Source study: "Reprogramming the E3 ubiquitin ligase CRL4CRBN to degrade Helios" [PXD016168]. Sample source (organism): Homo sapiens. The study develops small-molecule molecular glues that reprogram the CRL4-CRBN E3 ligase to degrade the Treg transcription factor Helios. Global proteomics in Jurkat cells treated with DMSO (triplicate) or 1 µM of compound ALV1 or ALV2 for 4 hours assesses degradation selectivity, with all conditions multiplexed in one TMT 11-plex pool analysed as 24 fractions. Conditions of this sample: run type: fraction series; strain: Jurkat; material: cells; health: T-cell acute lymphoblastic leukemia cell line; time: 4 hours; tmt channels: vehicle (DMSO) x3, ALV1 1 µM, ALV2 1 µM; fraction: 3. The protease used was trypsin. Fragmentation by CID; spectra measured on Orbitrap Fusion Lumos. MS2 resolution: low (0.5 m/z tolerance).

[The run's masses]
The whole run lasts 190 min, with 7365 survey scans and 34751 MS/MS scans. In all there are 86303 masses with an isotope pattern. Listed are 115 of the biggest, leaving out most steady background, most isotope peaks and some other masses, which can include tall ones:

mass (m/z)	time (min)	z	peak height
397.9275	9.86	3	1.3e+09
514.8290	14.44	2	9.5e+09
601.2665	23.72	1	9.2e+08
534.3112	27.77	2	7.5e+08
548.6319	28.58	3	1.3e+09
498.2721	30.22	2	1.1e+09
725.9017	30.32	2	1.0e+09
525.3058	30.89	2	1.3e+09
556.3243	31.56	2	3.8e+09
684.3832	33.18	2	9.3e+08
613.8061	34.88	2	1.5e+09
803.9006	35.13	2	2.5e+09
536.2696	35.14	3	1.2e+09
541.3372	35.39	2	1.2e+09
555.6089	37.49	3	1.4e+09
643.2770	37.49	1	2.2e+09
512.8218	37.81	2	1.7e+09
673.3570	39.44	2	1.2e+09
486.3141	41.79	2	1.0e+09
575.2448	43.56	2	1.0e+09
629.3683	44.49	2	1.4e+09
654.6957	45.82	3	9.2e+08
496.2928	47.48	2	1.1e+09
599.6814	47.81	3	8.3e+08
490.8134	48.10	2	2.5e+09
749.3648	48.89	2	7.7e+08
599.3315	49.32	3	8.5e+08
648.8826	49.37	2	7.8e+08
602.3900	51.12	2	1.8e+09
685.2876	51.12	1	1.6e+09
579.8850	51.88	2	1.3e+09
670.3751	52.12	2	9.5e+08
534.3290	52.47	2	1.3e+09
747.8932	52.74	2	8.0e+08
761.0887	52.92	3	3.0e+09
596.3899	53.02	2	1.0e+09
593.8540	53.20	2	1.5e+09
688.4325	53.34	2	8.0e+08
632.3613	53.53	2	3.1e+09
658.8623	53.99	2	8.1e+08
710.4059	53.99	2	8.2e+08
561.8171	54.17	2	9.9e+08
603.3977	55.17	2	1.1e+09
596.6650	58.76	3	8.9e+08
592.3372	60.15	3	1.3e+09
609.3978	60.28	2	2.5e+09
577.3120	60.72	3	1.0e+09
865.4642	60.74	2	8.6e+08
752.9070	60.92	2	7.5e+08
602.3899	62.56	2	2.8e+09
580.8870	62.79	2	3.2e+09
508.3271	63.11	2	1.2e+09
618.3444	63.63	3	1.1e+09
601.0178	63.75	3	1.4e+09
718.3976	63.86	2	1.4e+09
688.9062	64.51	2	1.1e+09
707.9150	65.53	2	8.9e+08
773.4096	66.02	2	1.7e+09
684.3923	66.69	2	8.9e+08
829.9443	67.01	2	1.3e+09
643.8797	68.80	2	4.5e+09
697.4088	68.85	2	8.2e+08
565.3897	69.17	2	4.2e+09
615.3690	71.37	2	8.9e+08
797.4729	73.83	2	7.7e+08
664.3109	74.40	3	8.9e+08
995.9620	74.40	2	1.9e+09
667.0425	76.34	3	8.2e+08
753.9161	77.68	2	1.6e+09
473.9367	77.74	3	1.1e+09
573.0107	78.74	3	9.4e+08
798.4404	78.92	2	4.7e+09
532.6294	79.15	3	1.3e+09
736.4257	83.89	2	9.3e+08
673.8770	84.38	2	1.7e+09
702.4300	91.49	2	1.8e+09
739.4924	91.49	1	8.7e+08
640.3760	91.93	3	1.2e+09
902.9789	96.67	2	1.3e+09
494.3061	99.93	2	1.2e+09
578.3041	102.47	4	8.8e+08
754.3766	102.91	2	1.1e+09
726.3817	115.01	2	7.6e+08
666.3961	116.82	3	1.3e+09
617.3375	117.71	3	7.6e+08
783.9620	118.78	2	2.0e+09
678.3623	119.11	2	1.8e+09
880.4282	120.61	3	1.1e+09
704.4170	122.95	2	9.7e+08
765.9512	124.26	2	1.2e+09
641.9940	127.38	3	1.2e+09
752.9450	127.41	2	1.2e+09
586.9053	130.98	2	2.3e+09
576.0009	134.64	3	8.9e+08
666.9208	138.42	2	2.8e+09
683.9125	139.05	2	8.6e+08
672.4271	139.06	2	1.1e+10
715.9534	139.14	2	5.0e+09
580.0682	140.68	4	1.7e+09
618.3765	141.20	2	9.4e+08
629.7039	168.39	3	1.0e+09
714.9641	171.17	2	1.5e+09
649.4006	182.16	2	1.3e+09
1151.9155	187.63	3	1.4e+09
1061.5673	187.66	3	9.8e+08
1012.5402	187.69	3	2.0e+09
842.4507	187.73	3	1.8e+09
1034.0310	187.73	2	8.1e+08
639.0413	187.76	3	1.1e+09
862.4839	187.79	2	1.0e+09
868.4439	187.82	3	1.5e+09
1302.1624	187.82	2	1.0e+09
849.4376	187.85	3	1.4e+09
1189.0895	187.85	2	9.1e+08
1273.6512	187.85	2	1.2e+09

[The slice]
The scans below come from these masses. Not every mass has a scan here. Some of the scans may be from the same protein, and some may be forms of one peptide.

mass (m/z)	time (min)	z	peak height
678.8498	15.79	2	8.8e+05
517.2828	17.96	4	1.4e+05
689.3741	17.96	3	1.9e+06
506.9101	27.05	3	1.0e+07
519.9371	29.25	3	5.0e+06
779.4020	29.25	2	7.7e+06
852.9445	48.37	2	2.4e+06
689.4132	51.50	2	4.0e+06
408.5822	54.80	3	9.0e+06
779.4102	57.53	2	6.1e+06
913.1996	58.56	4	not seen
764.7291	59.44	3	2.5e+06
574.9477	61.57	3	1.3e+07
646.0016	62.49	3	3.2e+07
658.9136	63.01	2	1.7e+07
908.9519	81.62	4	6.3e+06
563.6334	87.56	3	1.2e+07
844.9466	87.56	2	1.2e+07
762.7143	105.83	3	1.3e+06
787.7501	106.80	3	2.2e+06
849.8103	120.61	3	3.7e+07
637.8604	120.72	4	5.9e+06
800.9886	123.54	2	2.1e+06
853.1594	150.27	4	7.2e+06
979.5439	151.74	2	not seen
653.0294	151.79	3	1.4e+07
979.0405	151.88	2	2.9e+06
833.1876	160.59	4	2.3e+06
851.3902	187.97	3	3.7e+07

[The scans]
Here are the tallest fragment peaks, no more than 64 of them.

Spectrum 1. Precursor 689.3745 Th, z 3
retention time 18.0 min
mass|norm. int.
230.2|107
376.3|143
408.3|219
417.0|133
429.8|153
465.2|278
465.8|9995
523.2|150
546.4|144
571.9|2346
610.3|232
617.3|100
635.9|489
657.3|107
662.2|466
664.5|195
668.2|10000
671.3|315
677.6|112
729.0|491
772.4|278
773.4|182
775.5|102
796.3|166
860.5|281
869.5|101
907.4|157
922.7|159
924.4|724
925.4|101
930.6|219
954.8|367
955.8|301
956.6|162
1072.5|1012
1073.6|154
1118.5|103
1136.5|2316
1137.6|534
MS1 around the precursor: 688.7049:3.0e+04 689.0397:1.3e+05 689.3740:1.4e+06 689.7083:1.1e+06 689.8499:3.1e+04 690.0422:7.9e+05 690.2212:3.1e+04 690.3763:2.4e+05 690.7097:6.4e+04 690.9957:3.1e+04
Peptide: (tmt)-VK(tmt)EDPDQGESM(ox)K(tmt) (confident)
From: Glycosyltransferase 8 domain-containing protein 1 (GLT8D1, Q68CQ7)
Identified fragments:
610.3 → y(3)
924.4 → y(6)
1136.5 → y(8)
408.3 → b(3)^2+
930.6 → b(4)
465.8 → b(4)^2+
571.9 → b(6)^2+
635.9 → b(7)^2+
729.0 → b(9)^2+
772.4 → b(10)^2+
860.5 → y(11)-H2O^2+
925.4 → y(6) isotope
1137.6 → y(8) isotope

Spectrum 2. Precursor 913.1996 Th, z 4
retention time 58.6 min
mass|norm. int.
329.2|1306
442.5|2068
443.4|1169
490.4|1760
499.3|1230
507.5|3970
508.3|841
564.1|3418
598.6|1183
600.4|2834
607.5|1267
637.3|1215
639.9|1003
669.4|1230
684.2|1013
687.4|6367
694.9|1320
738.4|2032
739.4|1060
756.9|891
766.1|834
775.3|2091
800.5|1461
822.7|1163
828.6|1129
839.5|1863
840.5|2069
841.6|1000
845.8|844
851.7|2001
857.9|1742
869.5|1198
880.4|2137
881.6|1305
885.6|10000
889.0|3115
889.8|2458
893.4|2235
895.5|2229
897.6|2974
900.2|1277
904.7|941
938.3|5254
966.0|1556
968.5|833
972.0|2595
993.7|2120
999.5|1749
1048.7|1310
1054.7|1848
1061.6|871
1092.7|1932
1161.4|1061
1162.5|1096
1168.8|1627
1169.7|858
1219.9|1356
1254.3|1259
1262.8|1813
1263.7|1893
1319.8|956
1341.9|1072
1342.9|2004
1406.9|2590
Peptide: (tmt)-YISGPHELSTSQNDNAHLQC(cam)SLQ(deam)TTM(ox)NK(tmt) (unlikely); or (tmt)-YISGPHELSTSQ(deam)NDNAHLQC(cam)SLQTTM(ox)NK(tmt) (unlikely); or (tmt)-YISGPHELSTSQNDNAHLQC(cam)SLQTTM(ox)NK(tmt) picked at isotope +1 (unlikely); or (tmt)-YISGPHELSTSQN(deam)DNAHLQC(cam)SLQTTM(ox)NK(tmt) (unlikely)
From: Centromere protein F (CENPF, P49454)
Identified fragments, taking the likeliest candidate:
490.4 → y(2)
637.3 → y(3)
738.4 → y(4)
839.5 → y(5)
968.5 → y(6)
1262.8 → y(20)^2+
507.5 → b(7)^2+
564.1 → b(8)^2+
607.5 → b(9)^2+
1341.9 → b(22)^2+
938.3 → b(23)^3+ or y(14)-NH3^2+
1168.8 → y(18)^2+ or y(8)
739.4 → y(4) isotope

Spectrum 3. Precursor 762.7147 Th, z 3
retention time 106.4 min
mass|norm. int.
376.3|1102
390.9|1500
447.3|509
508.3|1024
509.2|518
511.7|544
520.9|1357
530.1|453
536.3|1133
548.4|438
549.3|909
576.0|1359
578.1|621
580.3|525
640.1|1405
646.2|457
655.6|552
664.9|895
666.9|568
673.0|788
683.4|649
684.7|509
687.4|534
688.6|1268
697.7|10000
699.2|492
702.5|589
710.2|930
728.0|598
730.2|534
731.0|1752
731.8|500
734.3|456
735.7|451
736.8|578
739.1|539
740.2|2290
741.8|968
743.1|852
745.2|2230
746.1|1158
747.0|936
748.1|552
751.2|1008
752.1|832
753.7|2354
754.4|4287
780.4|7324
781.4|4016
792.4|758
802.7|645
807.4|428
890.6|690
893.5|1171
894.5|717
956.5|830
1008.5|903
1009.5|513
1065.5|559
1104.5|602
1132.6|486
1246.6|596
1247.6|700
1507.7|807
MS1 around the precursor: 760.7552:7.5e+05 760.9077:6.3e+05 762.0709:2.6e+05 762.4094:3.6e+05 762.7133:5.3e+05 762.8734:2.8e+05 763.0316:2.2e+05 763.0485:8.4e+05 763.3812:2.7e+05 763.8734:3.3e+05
Peptide: (tmt)-YN(deam)FHGTAEQDLPFC(cam)K(tmt) (probable)
From: Tyrosine-protein kinase CSK (CSK, P41240)
Identified fragments:
376.3 → y(1)
536.3 → y(2)
683.4 → y(3)
780.4 → y(4)
390.9 → y(4)^2+
893.5 → y(5)
447.3 → y(5)^2+
1008.5 → y(6)
508.3 → b(2)
792.4 → b(4)
576.0 → b(8)^2+
640.1 → b(9)^2+
697.7 → b(10)^2+
753.7 → b(11)^2+
807.4 → y(12)-H2O^2+
1132.6 → b(8)-H2O
781.4 → y(4) isotope
894.5 → y(5) isotope
1009.5 → y(6) isotope

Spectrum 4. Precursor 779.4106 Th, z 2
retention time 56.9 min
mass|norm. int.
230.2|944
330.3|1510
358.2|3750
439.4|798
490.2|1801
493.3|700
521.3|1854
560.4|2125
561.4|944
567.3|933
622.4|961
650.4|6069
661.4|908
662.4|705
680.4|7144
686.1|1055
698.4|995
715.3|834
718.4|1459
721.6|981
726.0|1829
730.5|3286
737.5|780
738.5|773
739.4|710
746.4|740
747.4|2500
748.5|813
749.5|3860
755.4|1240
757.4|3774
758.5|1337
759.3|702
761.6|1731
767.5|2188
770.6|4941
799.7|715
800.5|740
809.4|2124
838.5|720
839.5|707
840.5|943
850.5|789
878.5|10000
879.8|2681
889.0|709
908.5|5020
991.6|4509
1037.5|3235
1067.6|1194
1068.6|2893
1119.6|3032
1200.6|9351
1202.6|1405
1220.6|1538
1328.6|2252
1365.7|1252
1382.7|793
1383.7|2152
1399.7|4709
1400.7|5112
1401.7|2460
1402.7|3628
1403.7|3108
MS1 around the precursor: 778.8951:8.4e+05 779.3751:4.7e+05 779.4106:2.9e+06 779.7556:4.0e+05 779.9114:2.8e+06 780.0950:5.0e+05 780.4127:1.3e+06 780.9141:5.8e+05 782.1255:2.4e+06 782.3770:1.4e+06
Peptide: (tmt)-QYEVEIQTYR (confident)
From: Centromere protein F (CENPF, P49454)
Identified fragments:
439.4 → y(3)
567.3 → y(4)
680.4 → y(5)
809.4 → y(6)
908.5 → y(7)
1037.5 → y(8)
1200.6 → y(9)
358.2 → b(1)
521.3 → b(2)
650.4 → b(3)
749.5 → b(4)
878.5 → b(5)
991.6 → b(6)
1119.6 → b(7)
1220.6 → b(8)
1383.7 → b(9)
1202.6 → b(8)-H2O
1365.7 → b(9)-H2O
330.3 → a(1)
493.3 → a(2)
622.4 → a(3)
850.5 → a(5)
770.6 → prec-H2O^2+

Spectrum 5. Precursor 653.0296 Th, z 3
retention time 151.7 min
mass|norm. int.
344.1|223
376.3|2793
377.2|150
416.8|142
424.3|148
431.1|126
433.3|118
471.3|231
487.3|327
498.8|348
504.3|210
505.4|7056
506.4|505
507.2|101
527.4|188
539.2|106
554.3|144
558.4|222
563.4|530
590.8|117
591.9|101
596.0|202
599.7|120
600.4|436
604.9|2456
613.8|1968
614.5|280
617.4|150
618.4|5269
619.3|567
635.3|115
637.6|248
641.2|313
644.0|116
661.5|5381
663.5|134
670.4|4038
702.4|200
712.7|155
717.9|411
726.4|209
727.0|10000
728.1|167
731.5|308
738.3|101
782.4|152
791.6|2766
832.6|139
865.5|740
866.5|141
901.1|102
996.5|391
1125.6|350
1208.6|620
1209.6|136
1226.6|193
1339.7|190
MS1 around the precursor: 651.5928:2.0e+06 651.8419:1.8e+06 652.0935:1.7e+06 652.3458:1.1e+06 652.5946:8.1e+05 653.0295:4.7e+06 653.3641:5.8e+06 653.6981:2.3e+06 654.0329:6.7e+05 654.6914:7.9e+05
Peptide: (tmt)-QLSGSYMETLIEK(tmt) (confident)
From: Probable helicase with zinc finger domain (HELZ, P42694)
Identified fragments:
376.3 → y(1)
505.4 → y(2)
618.4 → y(3)
731.5 → y(4)
471.3 → b(2)
558.4 → b(3)
865.5 → b(6)
996.5 → b(7)
498.8 → b(7)^2+
1125.6 → b(8)
563.4 → b(8)^2+
1226.6 → b(9)
613.8 → b(9)^2+
1339.7 → b(10)
670.4 → b(10)^2+
727.0 → b(11)^2+
487.3 → y(2)-H2O
600.4 → y(3)-H2O
1208.6 → b(9)-H2O
604.9 → b(9)-H2O^2+
661.5 → b(10)-H2O^2+
717.9 → b(11)-H2O^2+
791.6 → b(12)^2+ or y(12)-H2O^2+
377.2 → y(1) isotope
506.4 → y(2) isotope
866.5 → b(6) isotope

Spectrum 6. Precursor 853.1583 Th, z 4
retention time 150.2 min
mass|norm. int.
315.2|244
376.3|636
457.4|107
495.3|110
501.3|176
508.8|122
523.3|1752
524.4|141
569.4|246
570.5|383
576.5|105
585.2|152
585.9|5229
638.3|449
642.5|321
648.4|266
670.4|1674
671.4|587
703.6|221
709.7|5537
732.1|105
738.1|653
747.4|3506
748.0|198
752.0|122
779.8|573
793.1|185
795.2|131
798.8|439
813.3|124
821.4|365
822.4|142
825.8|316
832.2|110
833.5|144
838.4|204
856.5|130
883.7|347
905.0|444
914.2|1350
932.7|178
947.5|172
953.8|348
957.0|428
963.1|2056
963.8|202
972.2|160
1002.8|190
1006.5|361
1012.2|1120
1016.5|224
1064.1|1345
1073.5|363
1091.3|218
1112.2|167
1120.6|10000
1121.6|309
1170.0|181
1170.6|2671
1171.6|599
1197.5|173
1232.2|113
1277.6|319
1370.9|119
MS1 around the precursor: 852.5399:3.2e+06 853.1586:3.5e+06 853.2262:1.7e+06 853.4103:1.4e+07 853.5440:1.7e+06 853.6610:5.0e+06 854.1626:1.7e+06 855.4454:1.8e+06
Peptide: (tmt)-DTQPSYHHGNGPYNDVDIPGC(cam)WFFK(tmt) (probable)
From: DNA polymerase subunit gamma-1 (POLG, P54098)
Identified fragments:
376.3 → y(1)
523.3 → y(2)
670.4 → y(3)
1016.5 → y(5)
1073.5 → y(6)
1170.6 → y(7)
585.9 → y(7)^2+
642.5 → y(8)^2+
957.0 → b(15)^2+
1006.5 → b(16)^2+
1064.1 → b(17)^2+
709.7 → b(17)^3+
1120.6 → b(18)^2+
747.4 → b(18)^3+
1277.6 → b(21)^2+
963.1 → b(23)^3+
1012.2 → b(24)^3+
914.2 → b(22)^3+ or y(21)^3+
524.4 → y(2) isotope
1171.6 → y(7) isotope

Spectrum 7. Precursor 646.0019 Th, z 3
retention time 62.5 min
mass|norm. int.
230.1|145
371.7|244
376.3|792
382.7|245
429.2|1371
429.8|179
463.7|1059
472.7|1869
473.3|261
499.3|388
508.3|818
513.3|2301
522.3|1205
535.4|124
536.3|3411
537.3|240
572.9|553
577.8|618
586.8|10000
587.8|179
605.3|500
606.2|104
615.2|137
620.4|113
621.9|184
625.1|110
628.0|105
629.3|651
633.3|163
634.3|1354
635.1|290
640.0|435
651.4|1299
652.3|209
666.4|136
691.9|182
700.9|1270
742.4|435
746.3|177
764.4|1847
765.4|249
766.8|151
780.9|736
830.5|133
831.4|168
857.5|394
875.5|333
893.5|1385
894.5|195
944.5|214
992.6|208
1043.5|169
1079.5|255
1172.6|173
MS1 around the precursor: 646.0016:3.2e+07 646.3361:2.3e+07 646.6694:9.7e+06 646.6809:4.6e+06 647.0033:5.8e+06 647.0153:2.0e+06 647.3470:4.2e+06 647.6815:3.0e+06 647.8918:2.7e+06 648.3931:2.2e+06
Peptide: (tmt)-VFEHDSVELN(deam)C(cam)K(tmt) (confident)
From: S-formylglutathione hydrolase (ESD, P10768)
Identified fragments:
376.3 → y(1)
536.3 → y(2)
651.4 → y(3)
764.4 → y(4)
382.7 → y(4)^2+
893.5 → y(5)
992.6 → y(6)
1079.5 → y(7)
605.3 → b(3)
742.4 → b(4)
371.7 → b(4)^2+
857.5 → b(5)
429.2 → b(5)^2+
944.5 → b(6)
472.7 → b(6)^2+
1043.5 → b(7)
522.3 → b(7)^2+
1172.6 → b(8)
586.8 → b(8)^2+
700.9 → b(10)^2+
780.9 → b(11)^2+
875.5 → y(5)-H2O
463.7 → b(6)-H2O^2+
513.3 → b(7)-H2O^2+
577.8 → b(8)-H2O^2+
634.3 → y(3)-NH3 or b(9)-H2O^2+
640.0 → prec-H2O^3+
537.3 → y(2) isotope
606.2 → b(3) isotope
652.3 → y(3) isotope
765.4 → y(4) isotope
894.5 → y(5) isotope

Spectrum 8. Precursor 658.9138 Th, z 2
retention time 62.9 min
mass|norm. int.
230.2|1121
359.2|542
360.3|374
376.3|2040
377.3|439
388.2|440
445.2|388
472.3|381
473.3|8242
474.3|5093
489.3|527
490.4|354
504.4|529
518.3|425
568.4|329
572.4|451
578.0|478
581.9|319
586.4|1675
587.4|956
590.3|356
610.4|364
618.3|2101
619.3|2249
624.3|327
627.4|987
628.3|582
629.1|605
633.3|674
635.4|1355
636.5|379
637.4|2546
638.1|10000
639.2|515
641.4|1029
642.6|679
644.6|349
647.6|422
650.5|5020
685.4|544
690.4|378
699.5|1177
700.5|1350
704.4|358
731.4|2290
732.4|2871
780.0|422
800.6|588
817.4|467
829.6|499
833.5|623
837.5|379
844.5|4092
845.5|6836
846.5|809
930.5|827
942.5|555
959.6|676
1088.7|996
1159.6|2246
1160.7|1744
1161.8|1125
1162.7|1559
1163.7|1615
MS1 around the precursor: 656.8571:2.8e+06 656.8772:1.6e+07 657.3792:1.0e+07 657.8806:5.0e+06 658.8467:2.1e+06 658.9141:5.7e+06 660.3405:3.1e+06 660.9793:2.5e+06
Peptide: (tmt)-GTTELLPK(tmt) (confident)
From: DNA polymerase subunit gamma-1 (POLG, P54098)
Identified fragments:
376.3 → y(1)
473.3 → y(2)
586.4 → y(3)
699.5 → y(4)
388.2 → b(2)
489.3 → b(3)
618.3 → b(4)
731.4 → b(5)
844.5 → b(6)
359.2 → y(1)-NH3
568.4 → y(3)-H2O
377.3 → y(1) isotope

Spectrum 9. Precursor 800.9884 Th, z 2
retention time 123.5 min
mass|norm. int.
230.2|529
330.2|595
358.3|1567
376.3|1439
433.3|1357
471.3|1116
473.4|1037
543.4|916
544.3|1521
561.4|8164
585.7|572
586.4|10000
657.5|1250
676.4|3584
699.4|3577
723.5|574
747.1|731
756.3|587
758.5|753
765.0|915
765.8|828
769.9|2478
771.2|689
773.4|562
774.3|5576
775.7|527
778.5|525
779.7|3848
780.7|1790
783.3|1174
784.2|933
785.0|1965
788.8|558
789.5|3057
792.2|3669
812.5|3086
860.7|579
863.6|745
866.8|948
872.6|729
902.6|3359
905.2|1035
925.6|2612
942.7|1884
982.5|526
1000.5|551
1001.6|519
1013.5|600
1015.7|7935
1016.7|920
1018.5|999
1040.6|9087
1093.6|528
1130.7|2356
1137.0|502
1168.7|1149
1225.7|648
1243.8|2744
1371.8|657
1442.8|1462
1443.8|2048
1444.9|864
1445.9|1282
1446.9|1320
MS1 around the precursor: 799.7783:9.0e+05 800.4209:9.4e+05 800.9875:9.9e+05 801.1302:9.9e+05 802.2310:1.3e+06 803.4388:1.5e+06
Peptide: (tmt)-QLDILIDQGK(tmt) (confident)
From: S-formylglutathione hydrolase (ESD, P10768)
Identified fragments:
376.3 → y(1)
433.3 → y(2)
561.4 → y(3)
676.4 → y(4)
789.5 → y(5)
902.6 → y(6)
1015.7 → y(7)
1130.7 → y(8)
1243.8 → y(9)
358.3 → b(1)
471.3 → b(2)
586.4 → b(3)
699.4 → b(4)
812.5 → b(5)
925.6 → b(6)
1040.6 → b(7)
1168.7 → b(8)
1225.7 → b(9)
543.4 → y(3)-H2O
544.3 → y(3)-NH3
330.2 → a(1)
792.2 → prec-H2O^2+
1016.7 → y(7) isotope

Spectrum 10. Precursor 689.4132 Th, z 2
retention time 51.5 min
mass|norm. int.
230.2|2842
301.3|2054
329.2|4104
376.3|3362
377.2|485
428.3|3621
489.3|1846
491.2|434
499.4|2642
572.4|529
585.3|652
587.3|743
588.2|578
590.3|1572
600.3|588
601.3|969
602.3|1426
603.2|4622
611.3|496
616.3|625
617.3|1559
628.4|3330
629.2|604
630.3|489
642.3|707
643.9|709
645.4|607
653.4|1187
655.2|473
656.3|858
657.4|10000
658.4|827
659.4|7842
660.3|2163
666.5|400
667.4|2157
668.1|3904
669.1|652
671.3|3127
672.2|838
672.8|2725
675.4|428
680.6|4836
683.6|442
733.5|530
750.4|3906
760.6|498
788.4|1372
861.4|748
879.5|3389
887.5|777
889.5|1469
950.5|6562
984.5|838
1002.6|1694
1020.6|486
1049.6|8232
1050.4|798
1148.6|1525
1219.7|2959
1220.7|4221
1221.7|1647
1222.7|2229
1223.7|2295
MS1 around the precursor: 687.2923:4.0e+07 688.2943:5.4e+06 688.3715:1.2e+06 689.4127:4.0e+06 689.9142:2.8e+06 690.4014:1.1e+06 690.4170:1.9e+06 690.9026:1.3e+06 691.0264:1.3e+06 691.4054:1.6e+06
Peptide: (tmt)-VVAEC(cam)TLK(tmt) (confident)
From: Lymphoid enhancer-binding factor 1 (LEF1, Q9UJU2) (or a close relative)
Identified fragments:
376.3 → y(1)
489.3 → y(2)
590.3 → y(3)
750.4 → y(4)
879.5 → y(5)
950.5 → y(6)
1049.6 → y(7)
329.2 → b(1)
428.3 → b(2)
499.4 → b(3)
628.4 → b(4)
788.4 → b(5)
889.5 → b(6)
1002.6 → b(7)
572.4 → y(3)-H2O
733.5 → y(4)-NH3
611.3 → b(4)-NH3
984.5 → b(7)-H2O
301.3 → a(1)
600.3 → a(4)
680.6 → prec-H2O^2+
377.2 → y(1) isotope
629.2 → b(4) isotope
1050.4 → y(7) isotope

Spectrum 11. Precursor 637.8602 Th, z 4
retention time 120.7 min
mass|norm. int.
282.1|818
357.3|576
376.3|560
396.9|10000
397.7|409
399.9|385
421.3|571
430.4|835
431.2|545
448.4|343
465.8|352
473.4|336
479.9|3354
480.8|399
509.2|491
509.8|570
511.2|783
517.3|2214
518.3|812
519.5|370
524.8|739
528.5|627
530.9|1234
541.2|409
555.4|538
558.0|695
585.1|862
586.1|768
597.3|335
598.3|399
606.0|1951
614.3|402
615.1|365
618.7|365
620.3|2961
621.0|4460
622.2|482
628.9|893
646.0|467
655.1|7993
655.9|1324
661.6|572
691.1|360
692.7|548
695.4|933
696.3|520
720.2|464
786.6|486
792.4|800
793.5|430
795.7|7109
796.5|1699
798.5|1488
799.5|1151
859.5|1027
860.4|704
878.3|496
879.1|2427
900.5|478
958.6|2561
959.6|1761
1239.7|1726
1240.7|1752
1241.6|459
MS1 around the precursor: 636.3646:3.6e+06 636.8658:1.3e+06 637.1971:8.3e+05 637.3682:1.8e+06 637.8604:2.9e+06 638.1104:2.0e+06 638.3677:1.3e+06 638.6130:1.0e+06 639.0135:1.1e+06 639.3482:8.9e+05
Peptide: (tmt)-EGTLTQVPLAPPPPGAPPSPAPAR picked at isotope +1 (confident)
From: Protein PRRC2A (PRRC2A, P48634)
Identified fragments:
598.3 → y(6)
695.4 → y(7)
792.4 → y(8)
396.9 → y(8)^2+
558.0 → y(12)^2+
655.1 → y(14)^2+
795.7 → y(17)^2+
517.3 → b(3)
859.5 → b(6)
430.4 → b(6)^2+
958.6 → b(7)
479.9 → b(7)^2+
585.1 → b(9)^2+
1239.7 → b(10)
620.3 → b(10)^2+
518.3 → b(3) isotope
696.3 → y(7) isotope
793.5 → y(8) isotope
860.4 → b(6) isotope

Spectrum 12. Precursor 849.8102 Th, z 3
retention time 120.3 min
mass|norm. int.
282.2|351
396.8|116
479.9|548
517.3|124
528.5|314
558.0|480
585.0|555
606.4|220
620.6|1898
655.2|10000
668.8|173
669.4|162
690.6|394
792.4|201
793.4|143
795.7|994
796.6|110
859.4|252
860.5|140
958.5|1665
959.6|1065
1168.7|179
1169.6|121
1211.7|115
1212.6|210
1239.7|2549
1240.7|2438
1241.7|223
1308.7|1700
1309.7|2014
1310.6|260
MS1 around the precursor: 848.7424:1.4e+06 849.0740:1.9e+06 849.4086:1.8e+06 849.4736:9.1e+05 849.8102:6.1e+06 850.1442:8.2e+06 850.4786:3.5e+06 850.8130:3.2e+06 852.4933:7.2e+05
Peptide: (tmt)-EGTLTQVPLAPPPPGAPPSPAPAR (probable)
From: Protein PRRC2A (PRRC2A, P48634)
Identified fragments:
792.4 → y(8)
558.0 → y(12)^2+
1211.7 → y(13)
606.4 → y(13)^2+
1308.7 → y(14)
655.2 → y(14)^2+
690.6 → y(15)^2+
795.7 → y(17)^2+
517.3 → b(3)
859.4 → b(6)
958.5 → b(7)
479.9 → b(7)^2+
528.5 → b(8)^2+
1168.7 → b(9)
585.0 → b(9)^2+
1239.7 → b(10)
620.6 → b(10)^2+
860.5 → b(6) isotope
1169.6 → b(9) isotope
1240.7 → b(10) isotope

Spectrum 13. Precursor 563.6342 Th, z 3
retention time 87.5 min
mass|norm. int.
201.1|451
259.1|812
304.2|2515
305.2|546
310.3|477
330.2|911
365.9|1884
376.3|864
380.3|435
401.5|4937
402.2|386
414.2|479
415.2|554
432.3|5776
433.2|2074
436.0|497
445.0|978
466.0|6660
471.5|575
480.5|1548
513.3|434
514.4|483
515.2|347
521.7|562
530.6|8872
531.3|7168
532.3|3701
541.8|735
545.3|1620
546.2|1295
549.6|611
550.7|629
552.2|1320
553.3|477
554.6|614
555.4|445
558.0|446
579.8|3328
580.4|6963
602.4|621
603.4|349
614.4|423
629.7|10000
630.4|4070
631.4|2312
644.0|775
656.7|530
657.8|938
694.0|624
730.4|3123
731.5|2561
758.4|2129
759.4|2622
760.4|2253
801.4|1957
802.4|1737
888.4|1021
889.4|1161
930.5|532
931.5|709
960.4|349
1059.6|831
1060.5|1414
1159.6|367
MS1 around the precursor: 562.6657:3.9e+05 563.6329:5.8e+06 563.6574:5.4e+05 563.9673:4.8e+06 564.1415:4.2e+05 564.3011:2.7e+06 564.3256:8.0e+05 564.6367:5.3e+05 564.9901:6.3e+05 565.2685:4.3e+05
Peptide: (tmt)-AMLGQAEEVVQER (confident)
From: T-complex protein 1 subunit alpha (TCP1, P17987)
Identified fragments:
304.2 → y(2)
531.3 → y(4)
630.4 → y(5)
759.4 → y(6)
380.3 → y(6)^2+
888.4 → y(7)
445.0 → y(7)^2+
480.5 → y(8)^2+
545.3 → b(3)
602.4 → b(4)
730.4 → b(5)
365.9 → b(5)^2+
801.4 → b(6)
401.5 → b(6)^2+
930.5 → b(7)
466.0 → b(7)^2+
1059.6 → b(8)
530.6 → b(8)^2+
579.8 → b(9)^2+
758.4 → b(12)^2+
415.2 → y(3)-NH3
513.3 → y(4)-H2O
514.4 → y(4)-NH3
432.3 → y(3) or b(2)
629.7 → y(11)^2+ or b(10)^2+

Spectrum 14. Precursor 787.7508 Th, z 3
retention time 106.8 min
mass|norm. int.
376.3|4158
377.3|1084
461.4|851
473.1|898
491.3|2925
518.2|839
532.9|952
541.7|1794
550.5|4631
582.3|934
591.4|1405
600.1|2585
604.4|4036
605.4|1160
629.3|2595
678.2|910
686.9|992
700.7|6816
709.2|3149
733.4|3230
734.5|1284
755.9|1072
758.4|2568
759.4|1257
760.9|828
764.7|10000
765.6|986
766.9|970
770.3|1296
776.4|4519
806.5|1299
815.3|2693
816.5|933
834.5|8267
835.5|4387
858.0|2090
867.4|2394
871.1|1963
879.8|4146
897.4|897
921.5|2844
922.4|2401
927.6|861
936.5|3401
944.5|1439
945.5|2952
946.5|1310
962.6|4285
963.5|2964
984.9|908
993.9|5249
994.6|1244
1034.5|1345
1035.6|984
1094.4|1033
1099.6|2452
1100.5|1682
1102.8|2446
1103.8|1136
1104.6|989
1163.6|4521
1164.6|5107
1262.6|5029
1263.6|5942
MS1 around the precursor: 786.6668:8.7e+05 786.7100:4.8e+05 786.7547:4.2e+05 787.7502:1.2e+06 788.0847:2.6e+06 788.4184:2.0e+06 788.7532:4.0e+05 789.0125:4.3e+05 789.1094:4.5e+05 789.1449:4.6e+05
Peptide: (tmt)-NGLDEYLEVHQTELDK(tmt) (confident)
From: Rho family-interacting cell polarization regulator 2 (RIPOR2, Q9Y4F9)
Identified fragments:
376.3 → y(1)
491.3 → y(2)
604.4 → y(3)
733.4 → y(4)
834.5 → y(5)
962.6 → y(6)
1099.6 → y(7)
550.5 → y(7)^2+
600.1 → y(8)^2+
629.3 → b(4)
758.4 → b(5)
921.5 → b(6)
1034.5 → b(7)
1163.6 → b(8)
582.3 → b(8)^2+
1262.6 → b(9)
700.7 → b(10)^2+
764.7 → b(11)^2+
879.8 → b(13)^2+
993.9 → b(15)^2+
944.5 → y(6)-H2O
945.5 → y(6)-NH3
377.3 → y(1) isotope
605.4 → y(3) isotope
734.5 → y(4) isotope
759.4 → b(5) isotope
835.5 → y(5) isotope
946.5 → y(6)-NH3 isotope
963.5 → y(6) isotope
1035.6 → b(7) isotope
1100.5 → y(7) isotope

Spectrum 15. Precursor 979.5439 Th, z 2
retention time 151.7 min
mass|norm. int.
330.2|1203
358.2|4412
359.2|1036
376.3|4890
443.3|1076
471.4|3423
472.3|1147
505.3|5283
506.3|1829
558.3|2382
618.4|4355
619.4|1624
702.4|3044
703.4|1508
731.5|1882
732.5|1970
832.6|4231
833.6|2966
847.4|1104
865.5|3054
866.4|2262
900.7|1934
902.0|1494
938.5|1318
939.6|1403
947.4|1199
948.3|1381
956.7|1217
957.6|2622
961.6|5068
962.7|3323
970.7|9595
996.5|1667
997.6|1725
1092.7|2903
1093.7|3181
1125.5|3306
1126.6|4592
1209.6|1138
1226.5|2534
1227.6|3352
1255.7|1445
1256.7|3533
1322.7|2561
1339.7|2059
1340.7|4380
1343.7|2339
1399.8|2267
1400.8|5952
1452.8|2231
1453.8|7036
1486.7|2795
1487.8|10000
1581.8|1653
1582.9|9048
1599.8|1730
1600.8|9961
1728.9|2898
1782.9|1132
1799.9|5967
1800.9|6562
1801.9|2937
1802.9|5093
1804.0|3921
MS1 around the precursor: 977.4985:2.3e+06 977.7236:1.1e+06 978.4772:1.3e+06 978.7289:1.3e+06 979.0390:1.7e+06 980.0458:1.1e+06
Peptide: (tmt)-QLSGSYMETLIEK(tmt) picked at isotope +1 (confident)
From: Probable helicase with zinc finger domain (HELZ, P42694)
Identified fragments:
376.3 → y(1)
505.3 → y(2)
618.4 → y(3)
731.5 → y(4)
832.6 → y(5)
961.6 → y(6)
1092.7 → y(7)
1255.7 → y(8)
1399.8 → y(10)
1486.7 → y(11)
1599.8 → y(12)
358.2 → b(1)
471.4 → b(2)
558.3 → b(3)
702.4 → b(5)
865.5 → b(6)
996.5 → b(7)
1125.5 → b(8)
1226.5 → b(9)
1339.7 → b(10)
1452.8 → b(11)
1581.8 → b(12)
1582.9 → y(12)-NH3
847.4 → b(6)-H2O
1209.6 → b(9)-NH3
1322.7 → b(10)-NH3
330.2 → a(1)
443.3 → a(2)
359.2 → b(1) isotope
472.3 → b(2) isotope
506.3 → y(2) isotope
619.4 → y(3) isotope
703.4 → b(5) isotope
962.7 → y(6) isotope

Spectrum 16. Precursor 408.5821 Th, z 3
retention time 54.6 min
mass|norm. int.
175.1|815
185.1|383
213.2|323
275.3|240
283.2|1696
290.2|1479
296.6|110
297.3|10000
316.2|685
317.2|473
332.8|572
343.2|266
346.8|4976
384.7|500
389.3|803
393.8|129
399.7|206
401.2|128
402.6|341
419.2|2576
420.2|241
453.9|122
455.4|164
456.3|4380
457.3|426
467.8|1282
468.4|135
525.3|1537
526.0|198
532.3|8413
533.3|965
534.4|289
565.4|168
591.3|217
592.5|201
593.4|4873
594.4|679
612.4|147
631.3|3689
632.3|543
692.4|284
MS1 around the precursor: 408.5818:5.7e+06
Peptide: (tmt)-LLHVIEDR (confident)
From: Centromere protein F (CENPF, P49454)
Identified fragments:
175.1 → y(1)
290.2 → y(2)
419.2 → y(3)
532.3 → y(4)
631.3 → y(5)
316.2 → y(5)^2+
384.7 → y(6)^2+
343.2 → b(1)
456.3 → b(2)
593.4 → b(3)
297.3 → b(3)^2+
692.4 → b(4)
346.8 → b(4)^2+
467.8 → b(6)^2+
525.3 → b(7)^2+
420.2 → y(3) isotope
457.3 → b(2) isotope
533.3 → y(4) isotope
594.4 → b(3) isotope
632.3 → y(5) isotope

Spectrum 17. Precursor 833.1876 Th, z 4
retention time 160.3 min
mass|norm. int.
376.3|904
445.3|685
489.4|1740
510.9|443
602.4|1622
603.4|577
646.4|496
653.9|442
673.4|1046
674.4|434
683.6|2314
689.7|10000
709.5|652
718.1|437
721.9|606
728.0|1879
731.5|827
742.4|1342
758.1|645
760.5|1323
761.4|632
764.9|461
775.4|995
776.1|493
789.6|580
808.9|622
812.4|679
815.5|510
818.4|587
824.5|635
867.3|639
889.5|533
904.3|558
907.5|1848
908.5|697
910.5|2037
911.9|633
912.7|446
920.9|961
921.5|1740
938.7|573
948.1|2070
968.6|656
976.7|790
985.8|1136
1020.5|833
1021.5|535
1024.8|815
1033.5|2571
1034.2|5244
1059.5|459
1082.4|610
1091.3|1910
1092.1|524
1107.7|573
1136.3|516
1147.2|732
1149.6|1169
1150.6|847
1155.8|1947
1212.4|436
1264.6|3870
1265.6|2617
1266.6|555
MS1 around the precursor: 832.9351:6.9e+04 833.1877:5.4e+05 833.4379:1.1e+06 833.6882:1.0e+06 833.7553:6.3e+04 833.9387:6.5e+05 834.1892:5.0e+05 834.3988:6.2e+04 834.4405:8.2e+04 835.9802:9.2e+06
Peptide: (tmt)-MQLASFLEDPQYQDQHSLHTEIIK(tmt) (confident)
From: RAB11-binding protein RELCH (RELCH, Q9P260)
Identified fragments:
376.3 → y(1)
489.4 → y(2)
602.4 → y(3)
731.5 → y(4)
653.9 → y(9)^2+
775.4 → y(11)^2+
920.9 → y(13)^2+
1033.5 → y(15)^2+
689.7 → y(15)^3+
1091.3 → y(16)^2+
728.0 → y(16)^3+
1155.8 → y(17)^2+
673.4 → b(4)
760.5 → b(5)
907.5 → b(6)
1020.5 → b(7)
1149.6 → b(8)
1264.6 → b(9)
985.8 → b(23)^3+
815.5 → y(5)-NH3
742.4 → b(5)-H2O
889.5 → b(6)-H2O
910.5 → y(21)^3+ or b(21)^3+
948.1 → y(22)^3+ or b(22)^3+
603.4 → y(3) isotope
674.4 → b(4) isotope
761.4 → b(5) isotope
908.5 → b(6) isotope
1021.5 → b(7) isotope
1150.6 → b(8) isotope
1265.6 → b(9) isotope

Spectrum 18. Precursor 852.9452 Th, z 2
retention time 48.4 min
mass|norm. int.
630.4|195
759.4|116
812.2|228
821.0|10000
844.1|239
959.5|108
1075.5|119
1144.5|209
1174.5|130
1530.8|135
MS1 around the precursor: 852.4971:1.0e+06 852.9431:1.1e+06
Against scan 13, this peptide measures about 16.00 Da heavier. Recurring here: scan 13's y(5) and y(6). Shifted by that mass: that scan's b(8) to 1075.5.
Peptide: (tmt)-AM(ox)LGQAEEVVQER (probable)
From: T-complex protein 1 subunit alpha (TCP1, P17987)
Identified fragments:
630.4 → y(5)
759.4 → y(6)
959.5 → y(8)
1144.5 → y(10)
1075.5 → b(8)
1174.5 → b(9)
1530.8 → b(12)
844.1 → prec-H2O^2+

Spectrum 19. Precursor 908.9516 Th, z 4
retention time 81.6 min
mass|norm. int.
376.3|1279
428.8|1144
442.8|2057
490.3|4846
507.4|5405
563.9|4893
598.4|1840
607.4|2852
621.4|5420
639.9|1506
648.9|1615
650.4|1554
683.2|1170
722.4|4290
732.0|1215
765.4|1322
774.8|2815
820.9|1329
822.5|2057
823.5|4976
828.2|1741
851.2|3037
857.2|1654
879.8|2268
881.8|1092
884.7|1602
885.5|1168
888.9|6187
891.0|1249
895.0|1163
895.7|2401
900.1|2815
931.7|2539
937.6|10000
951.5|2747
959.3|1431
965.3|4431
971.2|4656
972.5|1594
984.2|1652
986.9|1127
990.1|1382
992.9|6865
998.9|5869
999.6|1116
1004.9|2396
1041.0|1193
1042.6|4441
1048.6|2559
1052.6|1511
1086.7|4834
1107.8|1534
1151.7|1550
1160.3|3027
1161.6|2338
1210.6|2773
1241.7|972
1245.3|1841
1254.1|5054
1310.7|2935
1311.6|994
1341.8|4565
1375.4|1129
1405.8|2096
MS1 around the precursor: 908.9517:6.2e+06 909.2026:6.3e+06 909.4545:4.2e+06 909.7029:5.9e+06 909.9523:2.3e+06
Peptide: (tmt)-YISGPHELSTSQNDNAHLQC(cam)SLQTTMNK(tmt) (confident)
From: Centromere protein F (CENPF, P49454)
Identified fragments:
376.3 → y(1)
490.3 → y(2)
621.4 → y(3)
722.4 → y(4)
823.5 → y(5)
951.5 → y(6)
1151.7 → y(8)
1052.6 → y(16)^2+
1160.3 → y(18)^2+
1210.6 → y(19)^2+
1254.1 → y(20)^2+
1310.7 → y(21)^2+
1375.4 → y(22)^2+
650.4 → b(4)
442.8 → b(6)^2+
507.4 → b(7)^2+
563.9 → b(8)^2+
607.4 → b(9)^2+
765.4 → b(12)^2+
822.5 → b(13)^2+
879.8 → b(14)^2+
972.5 → b(16)^2+
1041.0 → b(17)^2+
1161.6 → b(19)^2+
1241.7 → b(20)^2+
1341.8 → b(22)^2+
1405.8 → b(23)^2+
971.2 → b(24)^3+
1086.7 → b(27)^3+
1245.3 → y(20)-H2O^2+

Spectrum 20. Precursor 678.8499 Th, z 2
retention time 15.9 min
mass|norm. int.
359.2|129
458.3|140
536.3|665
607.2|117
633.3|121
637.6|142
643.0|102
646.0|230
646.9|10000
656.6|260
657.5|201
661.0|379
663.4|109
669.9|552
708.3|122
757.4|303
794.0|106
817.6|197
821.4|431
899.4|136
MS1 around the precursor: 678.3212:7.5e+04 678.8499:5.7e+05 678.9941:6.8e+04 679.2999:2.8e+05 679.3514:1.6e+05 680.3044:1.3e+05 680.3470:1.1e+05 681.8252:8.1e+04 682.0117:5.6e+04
Peptide: (tmt)-EVTM(ox)DC(cam)K(tmt) (probable)
From: DNA polymerase subunit gamma-1 (POLG, P54098)
Identified fragments:
536.3 → y(2)
458.3 → b(2)
821.4 → b(5)
669.9 → prec-H2O^2+

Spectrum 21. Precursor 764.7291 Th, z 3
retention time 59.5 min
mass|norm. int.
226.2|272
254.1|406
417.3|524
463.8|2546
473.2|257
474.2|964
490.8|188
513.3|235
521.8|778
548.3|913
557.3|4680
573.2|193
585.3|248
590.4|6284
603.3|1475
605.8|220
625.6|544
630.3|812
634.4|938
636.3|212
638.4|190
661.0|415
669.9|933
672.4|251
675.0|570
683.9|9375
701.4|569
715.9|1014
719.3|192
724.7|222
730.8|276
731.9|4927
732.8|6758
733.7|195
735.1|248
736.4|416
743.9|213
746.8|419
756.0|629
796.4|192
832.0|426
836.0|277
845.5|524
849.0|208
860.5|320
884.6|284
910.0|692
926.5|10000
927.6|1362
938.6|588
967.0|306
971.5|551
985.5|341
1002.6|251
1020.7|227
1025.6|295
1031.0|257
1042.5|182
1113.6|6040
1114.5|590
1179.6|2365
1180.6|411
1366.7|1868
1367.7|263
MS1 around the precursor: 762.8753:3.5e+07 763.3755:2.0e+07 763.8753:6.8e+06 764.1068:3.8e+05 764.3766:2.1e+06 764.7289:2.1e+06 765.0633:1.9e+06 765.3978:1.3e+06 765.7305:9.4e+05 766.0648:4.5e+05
Peptide: (tmt)-QSGTPPGMGAPGVPGAAGVGGAGGR (confident)
From: RAB11-binding protein RELCH (RELCH, Q9P260)
Identified fragments:
474.2 → y(6)
630.3 → y(8)
701.4 → y(9)
926.5 → y(12)
463.8 → y(12)^2+
1025.6 → y(13)
513.3 → y(13)^2+
1179.6 → y(15)
590.4 → y(15)^2+
845.5 → y(21)^2+
603.3 → b(4)
985.5 → b(8)
1042.5 → b(9)
1113.6 → b(10)
557.3 → b(10)^2+
634.4 → b(12)^2+
1366.7 → b(13)
683.9 → b(13)^2+
732.8 → b(14)^2+
832.0 → b(17)^2+
860.5 → b(18)^2+
910.0 → b(19)^2+
938.6 → b(20)^2+
967.0 → b(21)^2+
1002.6 → b(22)^2+
1031.0 → b(23)^2+
585.3 → b(4)-H2O
675.0 → b(13)-H2O^2+
672.4 → a(5)
927.6 → y(12) isotope
1114.5 → b(10) isotope
1180.6 → y(15) isotope
1367.7 → b(13) isotope

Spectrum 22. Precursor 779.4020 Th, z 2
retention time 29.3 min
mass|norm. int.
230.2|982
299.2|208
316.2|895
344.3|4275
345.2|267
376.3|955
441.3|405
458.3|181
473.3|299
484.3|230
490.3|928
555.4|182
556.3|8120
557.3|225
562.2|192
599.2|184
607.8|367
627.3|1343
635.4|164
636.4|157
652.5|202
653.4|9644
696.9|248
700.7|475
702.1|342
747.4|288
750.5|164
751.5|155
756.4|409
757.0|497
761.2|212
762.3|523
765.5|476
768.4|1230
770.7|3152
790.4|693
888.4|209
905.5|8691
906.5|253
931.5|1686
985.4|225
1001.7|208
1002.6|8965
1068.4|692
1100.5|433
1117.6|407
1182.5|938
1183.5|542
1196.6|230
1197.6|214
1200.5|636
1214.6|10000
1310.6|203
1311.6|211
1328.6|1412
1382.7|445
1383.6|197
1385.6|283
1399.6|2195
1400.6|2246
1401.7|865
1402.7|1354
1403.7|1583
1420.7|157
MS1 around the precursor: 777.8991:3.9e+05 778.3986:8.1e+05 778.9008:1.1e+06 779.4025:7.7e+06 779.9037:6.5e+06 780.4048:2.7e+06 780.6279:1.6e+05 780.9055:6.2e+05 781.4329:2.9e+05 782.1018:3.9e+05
Peptide: (tmt)-NPDAYDYNK(tmt) (confident)
From: tRNA endonuclease ANKZF1 (ANKZF1, Q9H8Y5)
Identified fragments:
376.3 → y(1)
490.3 → y(2)
653.4 → y(3)
768.4 → y(4)
931.5 → y(5)
1002.6 → y(6)
1117.6 → y(7)
1214.6 → y(8)
607.8 → y(8)^2+
344.3 → b(1)
441.3 → b(2)
556.3 → b(3)
627.3 → b(4)
790.4 → b(5)
905.5 → b(6)
1068.4 → b(7)
1182.5 → b(8)
473.3 → y(2)-NH3
635.4 → y(3)-H2O
750.5 → y(4)-H2O
985.4 → y(6)-NH3
1100.5 → y(7)-NH3
1196.6 → y(8)-H2O
888.4 → b(6)-NH3
316.2 → a(1)
770.7 → prec-H2O^2+
557.3 → b(3) isotope
906.5 → b(6) isotope
1183.5 → b(8) isotope

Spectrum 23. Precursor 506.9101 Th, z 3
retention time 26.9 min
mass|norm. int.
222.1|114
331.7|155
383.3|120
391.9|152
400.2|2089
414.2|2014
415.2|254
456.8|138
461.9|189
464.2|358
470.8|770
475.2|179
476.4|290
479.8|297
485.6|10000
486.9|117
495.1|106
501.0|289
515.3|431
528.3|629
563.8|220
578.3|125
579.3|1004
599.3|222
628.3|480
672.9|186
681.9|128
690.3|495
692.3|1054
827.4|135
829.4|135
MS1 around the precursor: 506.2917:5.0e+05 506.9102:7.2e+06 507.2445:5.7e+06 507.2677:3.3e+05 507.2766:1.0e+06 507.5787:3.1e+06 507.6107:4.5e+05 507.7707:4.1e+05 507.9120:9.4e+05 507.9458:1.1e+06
Peptide: (tmt)-NC(cam)WHLDAAM(ox)R (confident)
From: Tyrosine-protein kinase CSK (CSK, P41240)
Identified fragments:
464.2 → y(4)
579.3 → y(5)
692.3 → y(6)
829.4 → y(7)
690.3 → b(3)
827.4 → b(4)
414.2 → b(4)^2+
470.8 → b(5)^2+
528.3 → b(6)^2+
563.8 → b(7)^2+
599.3 → b(8)^2+
476.4 → a(2)
501.0 → prec-H2O^3+

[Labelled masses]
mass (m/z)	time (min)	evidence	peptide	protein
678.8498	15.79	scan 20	(tmt)-EVTM(ox)DC(cam)K(tmt)	POLG
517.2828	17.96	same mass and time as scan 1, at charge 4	(tmt)-VK(tmt)EDPDQGESM(ox)K(tmt)	GLT8D1
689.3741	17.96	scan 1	(tmt)-VK(tmt)EDPDQGESM(ox)K(tmt)	GLT8D1
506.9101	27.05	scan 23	(tmt)-NC(cam)WHLDAAM(ox)R	CSK
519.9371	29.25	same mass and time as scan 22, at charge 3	(tmt)-NPDAYDYNK(tmt)	ANKZF1
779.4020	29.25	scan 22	(tmt)-NPDAYDYNK(tmt)	ANKZF1
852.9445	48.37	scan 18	(tmt)-AM(ox)LGQAEEVVQER	TCP1
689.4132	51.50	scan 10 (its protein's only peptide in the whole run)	(tmt)-VVAEC(cam)TLK(tmt)	LEF1 (or a close relative) (rests on one peptide)
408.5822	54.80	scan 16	(tmt)-LLHVIEDR	CENPF
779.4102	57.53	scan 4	(tmt)-QYEVEIQTYR	CENPF
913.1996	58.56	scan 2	(tmt)-YISGPHELSTSQNDNAHLQC(cam)SLQ(deam)TTM(ox)NK(tmt) (modification uncertain)	CENPF
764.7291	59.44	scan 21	(tmt)-QSGTPPGMGAPGVPGAAGVGGAGGR	RELCH
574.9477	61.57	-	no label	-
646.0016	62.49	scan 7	(tmt)-VFEHDSVELN(deam)C(cam)K(tmt)	ESD
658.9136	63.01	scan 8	(tmt)-GTTELLPK(tmt)	POLG
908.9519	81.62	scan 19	(tmt)-YISGPHELSTSQNDNAHLQC(cam)SLQTTMNK(tmt)	CENPF
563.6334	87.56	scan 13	(tmt)-AMLGQAEEVVQER	TCP1
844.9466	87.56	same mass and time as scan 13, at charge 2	(tmt)-AMLGQAEEVVQER	TCP1
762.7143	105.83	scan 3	(tmt)-YN(deam)FHGTAEQDLPFC(cam)K(tmt)	CSK
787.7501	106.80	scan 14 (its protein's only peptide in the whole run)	(tmt)-NGLDEYLEVHQTELDK(tmt)	RIPOR2 (rests on one peptide)
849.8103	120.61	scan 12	(tmt)-EGTLTQVPLAPPPPGAPPSPAPAR	PRRC2A
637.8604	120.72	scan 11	(tmt)-EGTLTQVPLAPPPPGAPPSPAPAR picked at isotope +1	PRRC2A
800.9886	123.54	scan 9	(tmt)-QLDILIDQGK(tmt)	ESD
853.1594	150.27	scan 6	(tmt)-DTQPSYHHGNGPYNDVDIPGC(cam)WFFK(tmt)	POLG
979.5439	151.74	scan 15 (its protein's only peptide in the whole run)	(tmt)-QLSGSYMETLIEK(tmt) picked at isotope +1	HELZ (rests on one peptide)
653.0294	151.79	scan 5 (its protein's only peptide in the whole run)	(tmt)-QLSGSYMETLIEK(tmt)	HELZ (rests on one peptide)
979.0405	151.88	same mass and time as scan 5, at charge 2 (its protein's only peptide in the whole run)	(tmt)-QLSGSYMETLIEK(tmt)	HELZ (rests on one peptide)
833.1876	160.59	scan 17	(tmt)-MQLASFLEDPQYQDQHSLHTEIIK(tmt)	RELCH
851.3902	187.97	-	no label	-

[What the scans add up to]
- Scans 2, 4, 16 and 19: 3 peptides of Centromere protein F (CENPF, P49454). These scans cover residues 1272-1299, 1786-1793 and 2720-2729 of its 3114 residues.
- Scans 3 and 23: 2 peptides of Tyrosine-protein kinase CSK (CSK, P41240). These scans cover residues 18-32 and 421-430 of its 450 residues.
- Scans 6, 8 and 20: 3 peptides of DNA polymerase subunit gamma-1 (POLG, P54098). These scans cover residues 554-561, 727-751 and 1192-1198 of its 1239 residues.
- Scans 7 and 9: 2 peptides of S-formylglutathione hydrolase (ESD, P10768). These scans cover residues 18-29 and 215-224 of its 282 residues.
- Scans 17 and 21: 2 peptides of RAB11-binding protein RELCH (RELCH, Q9P260). These scans cover residues 140-164 and 1045-1068 of its 1216 residues.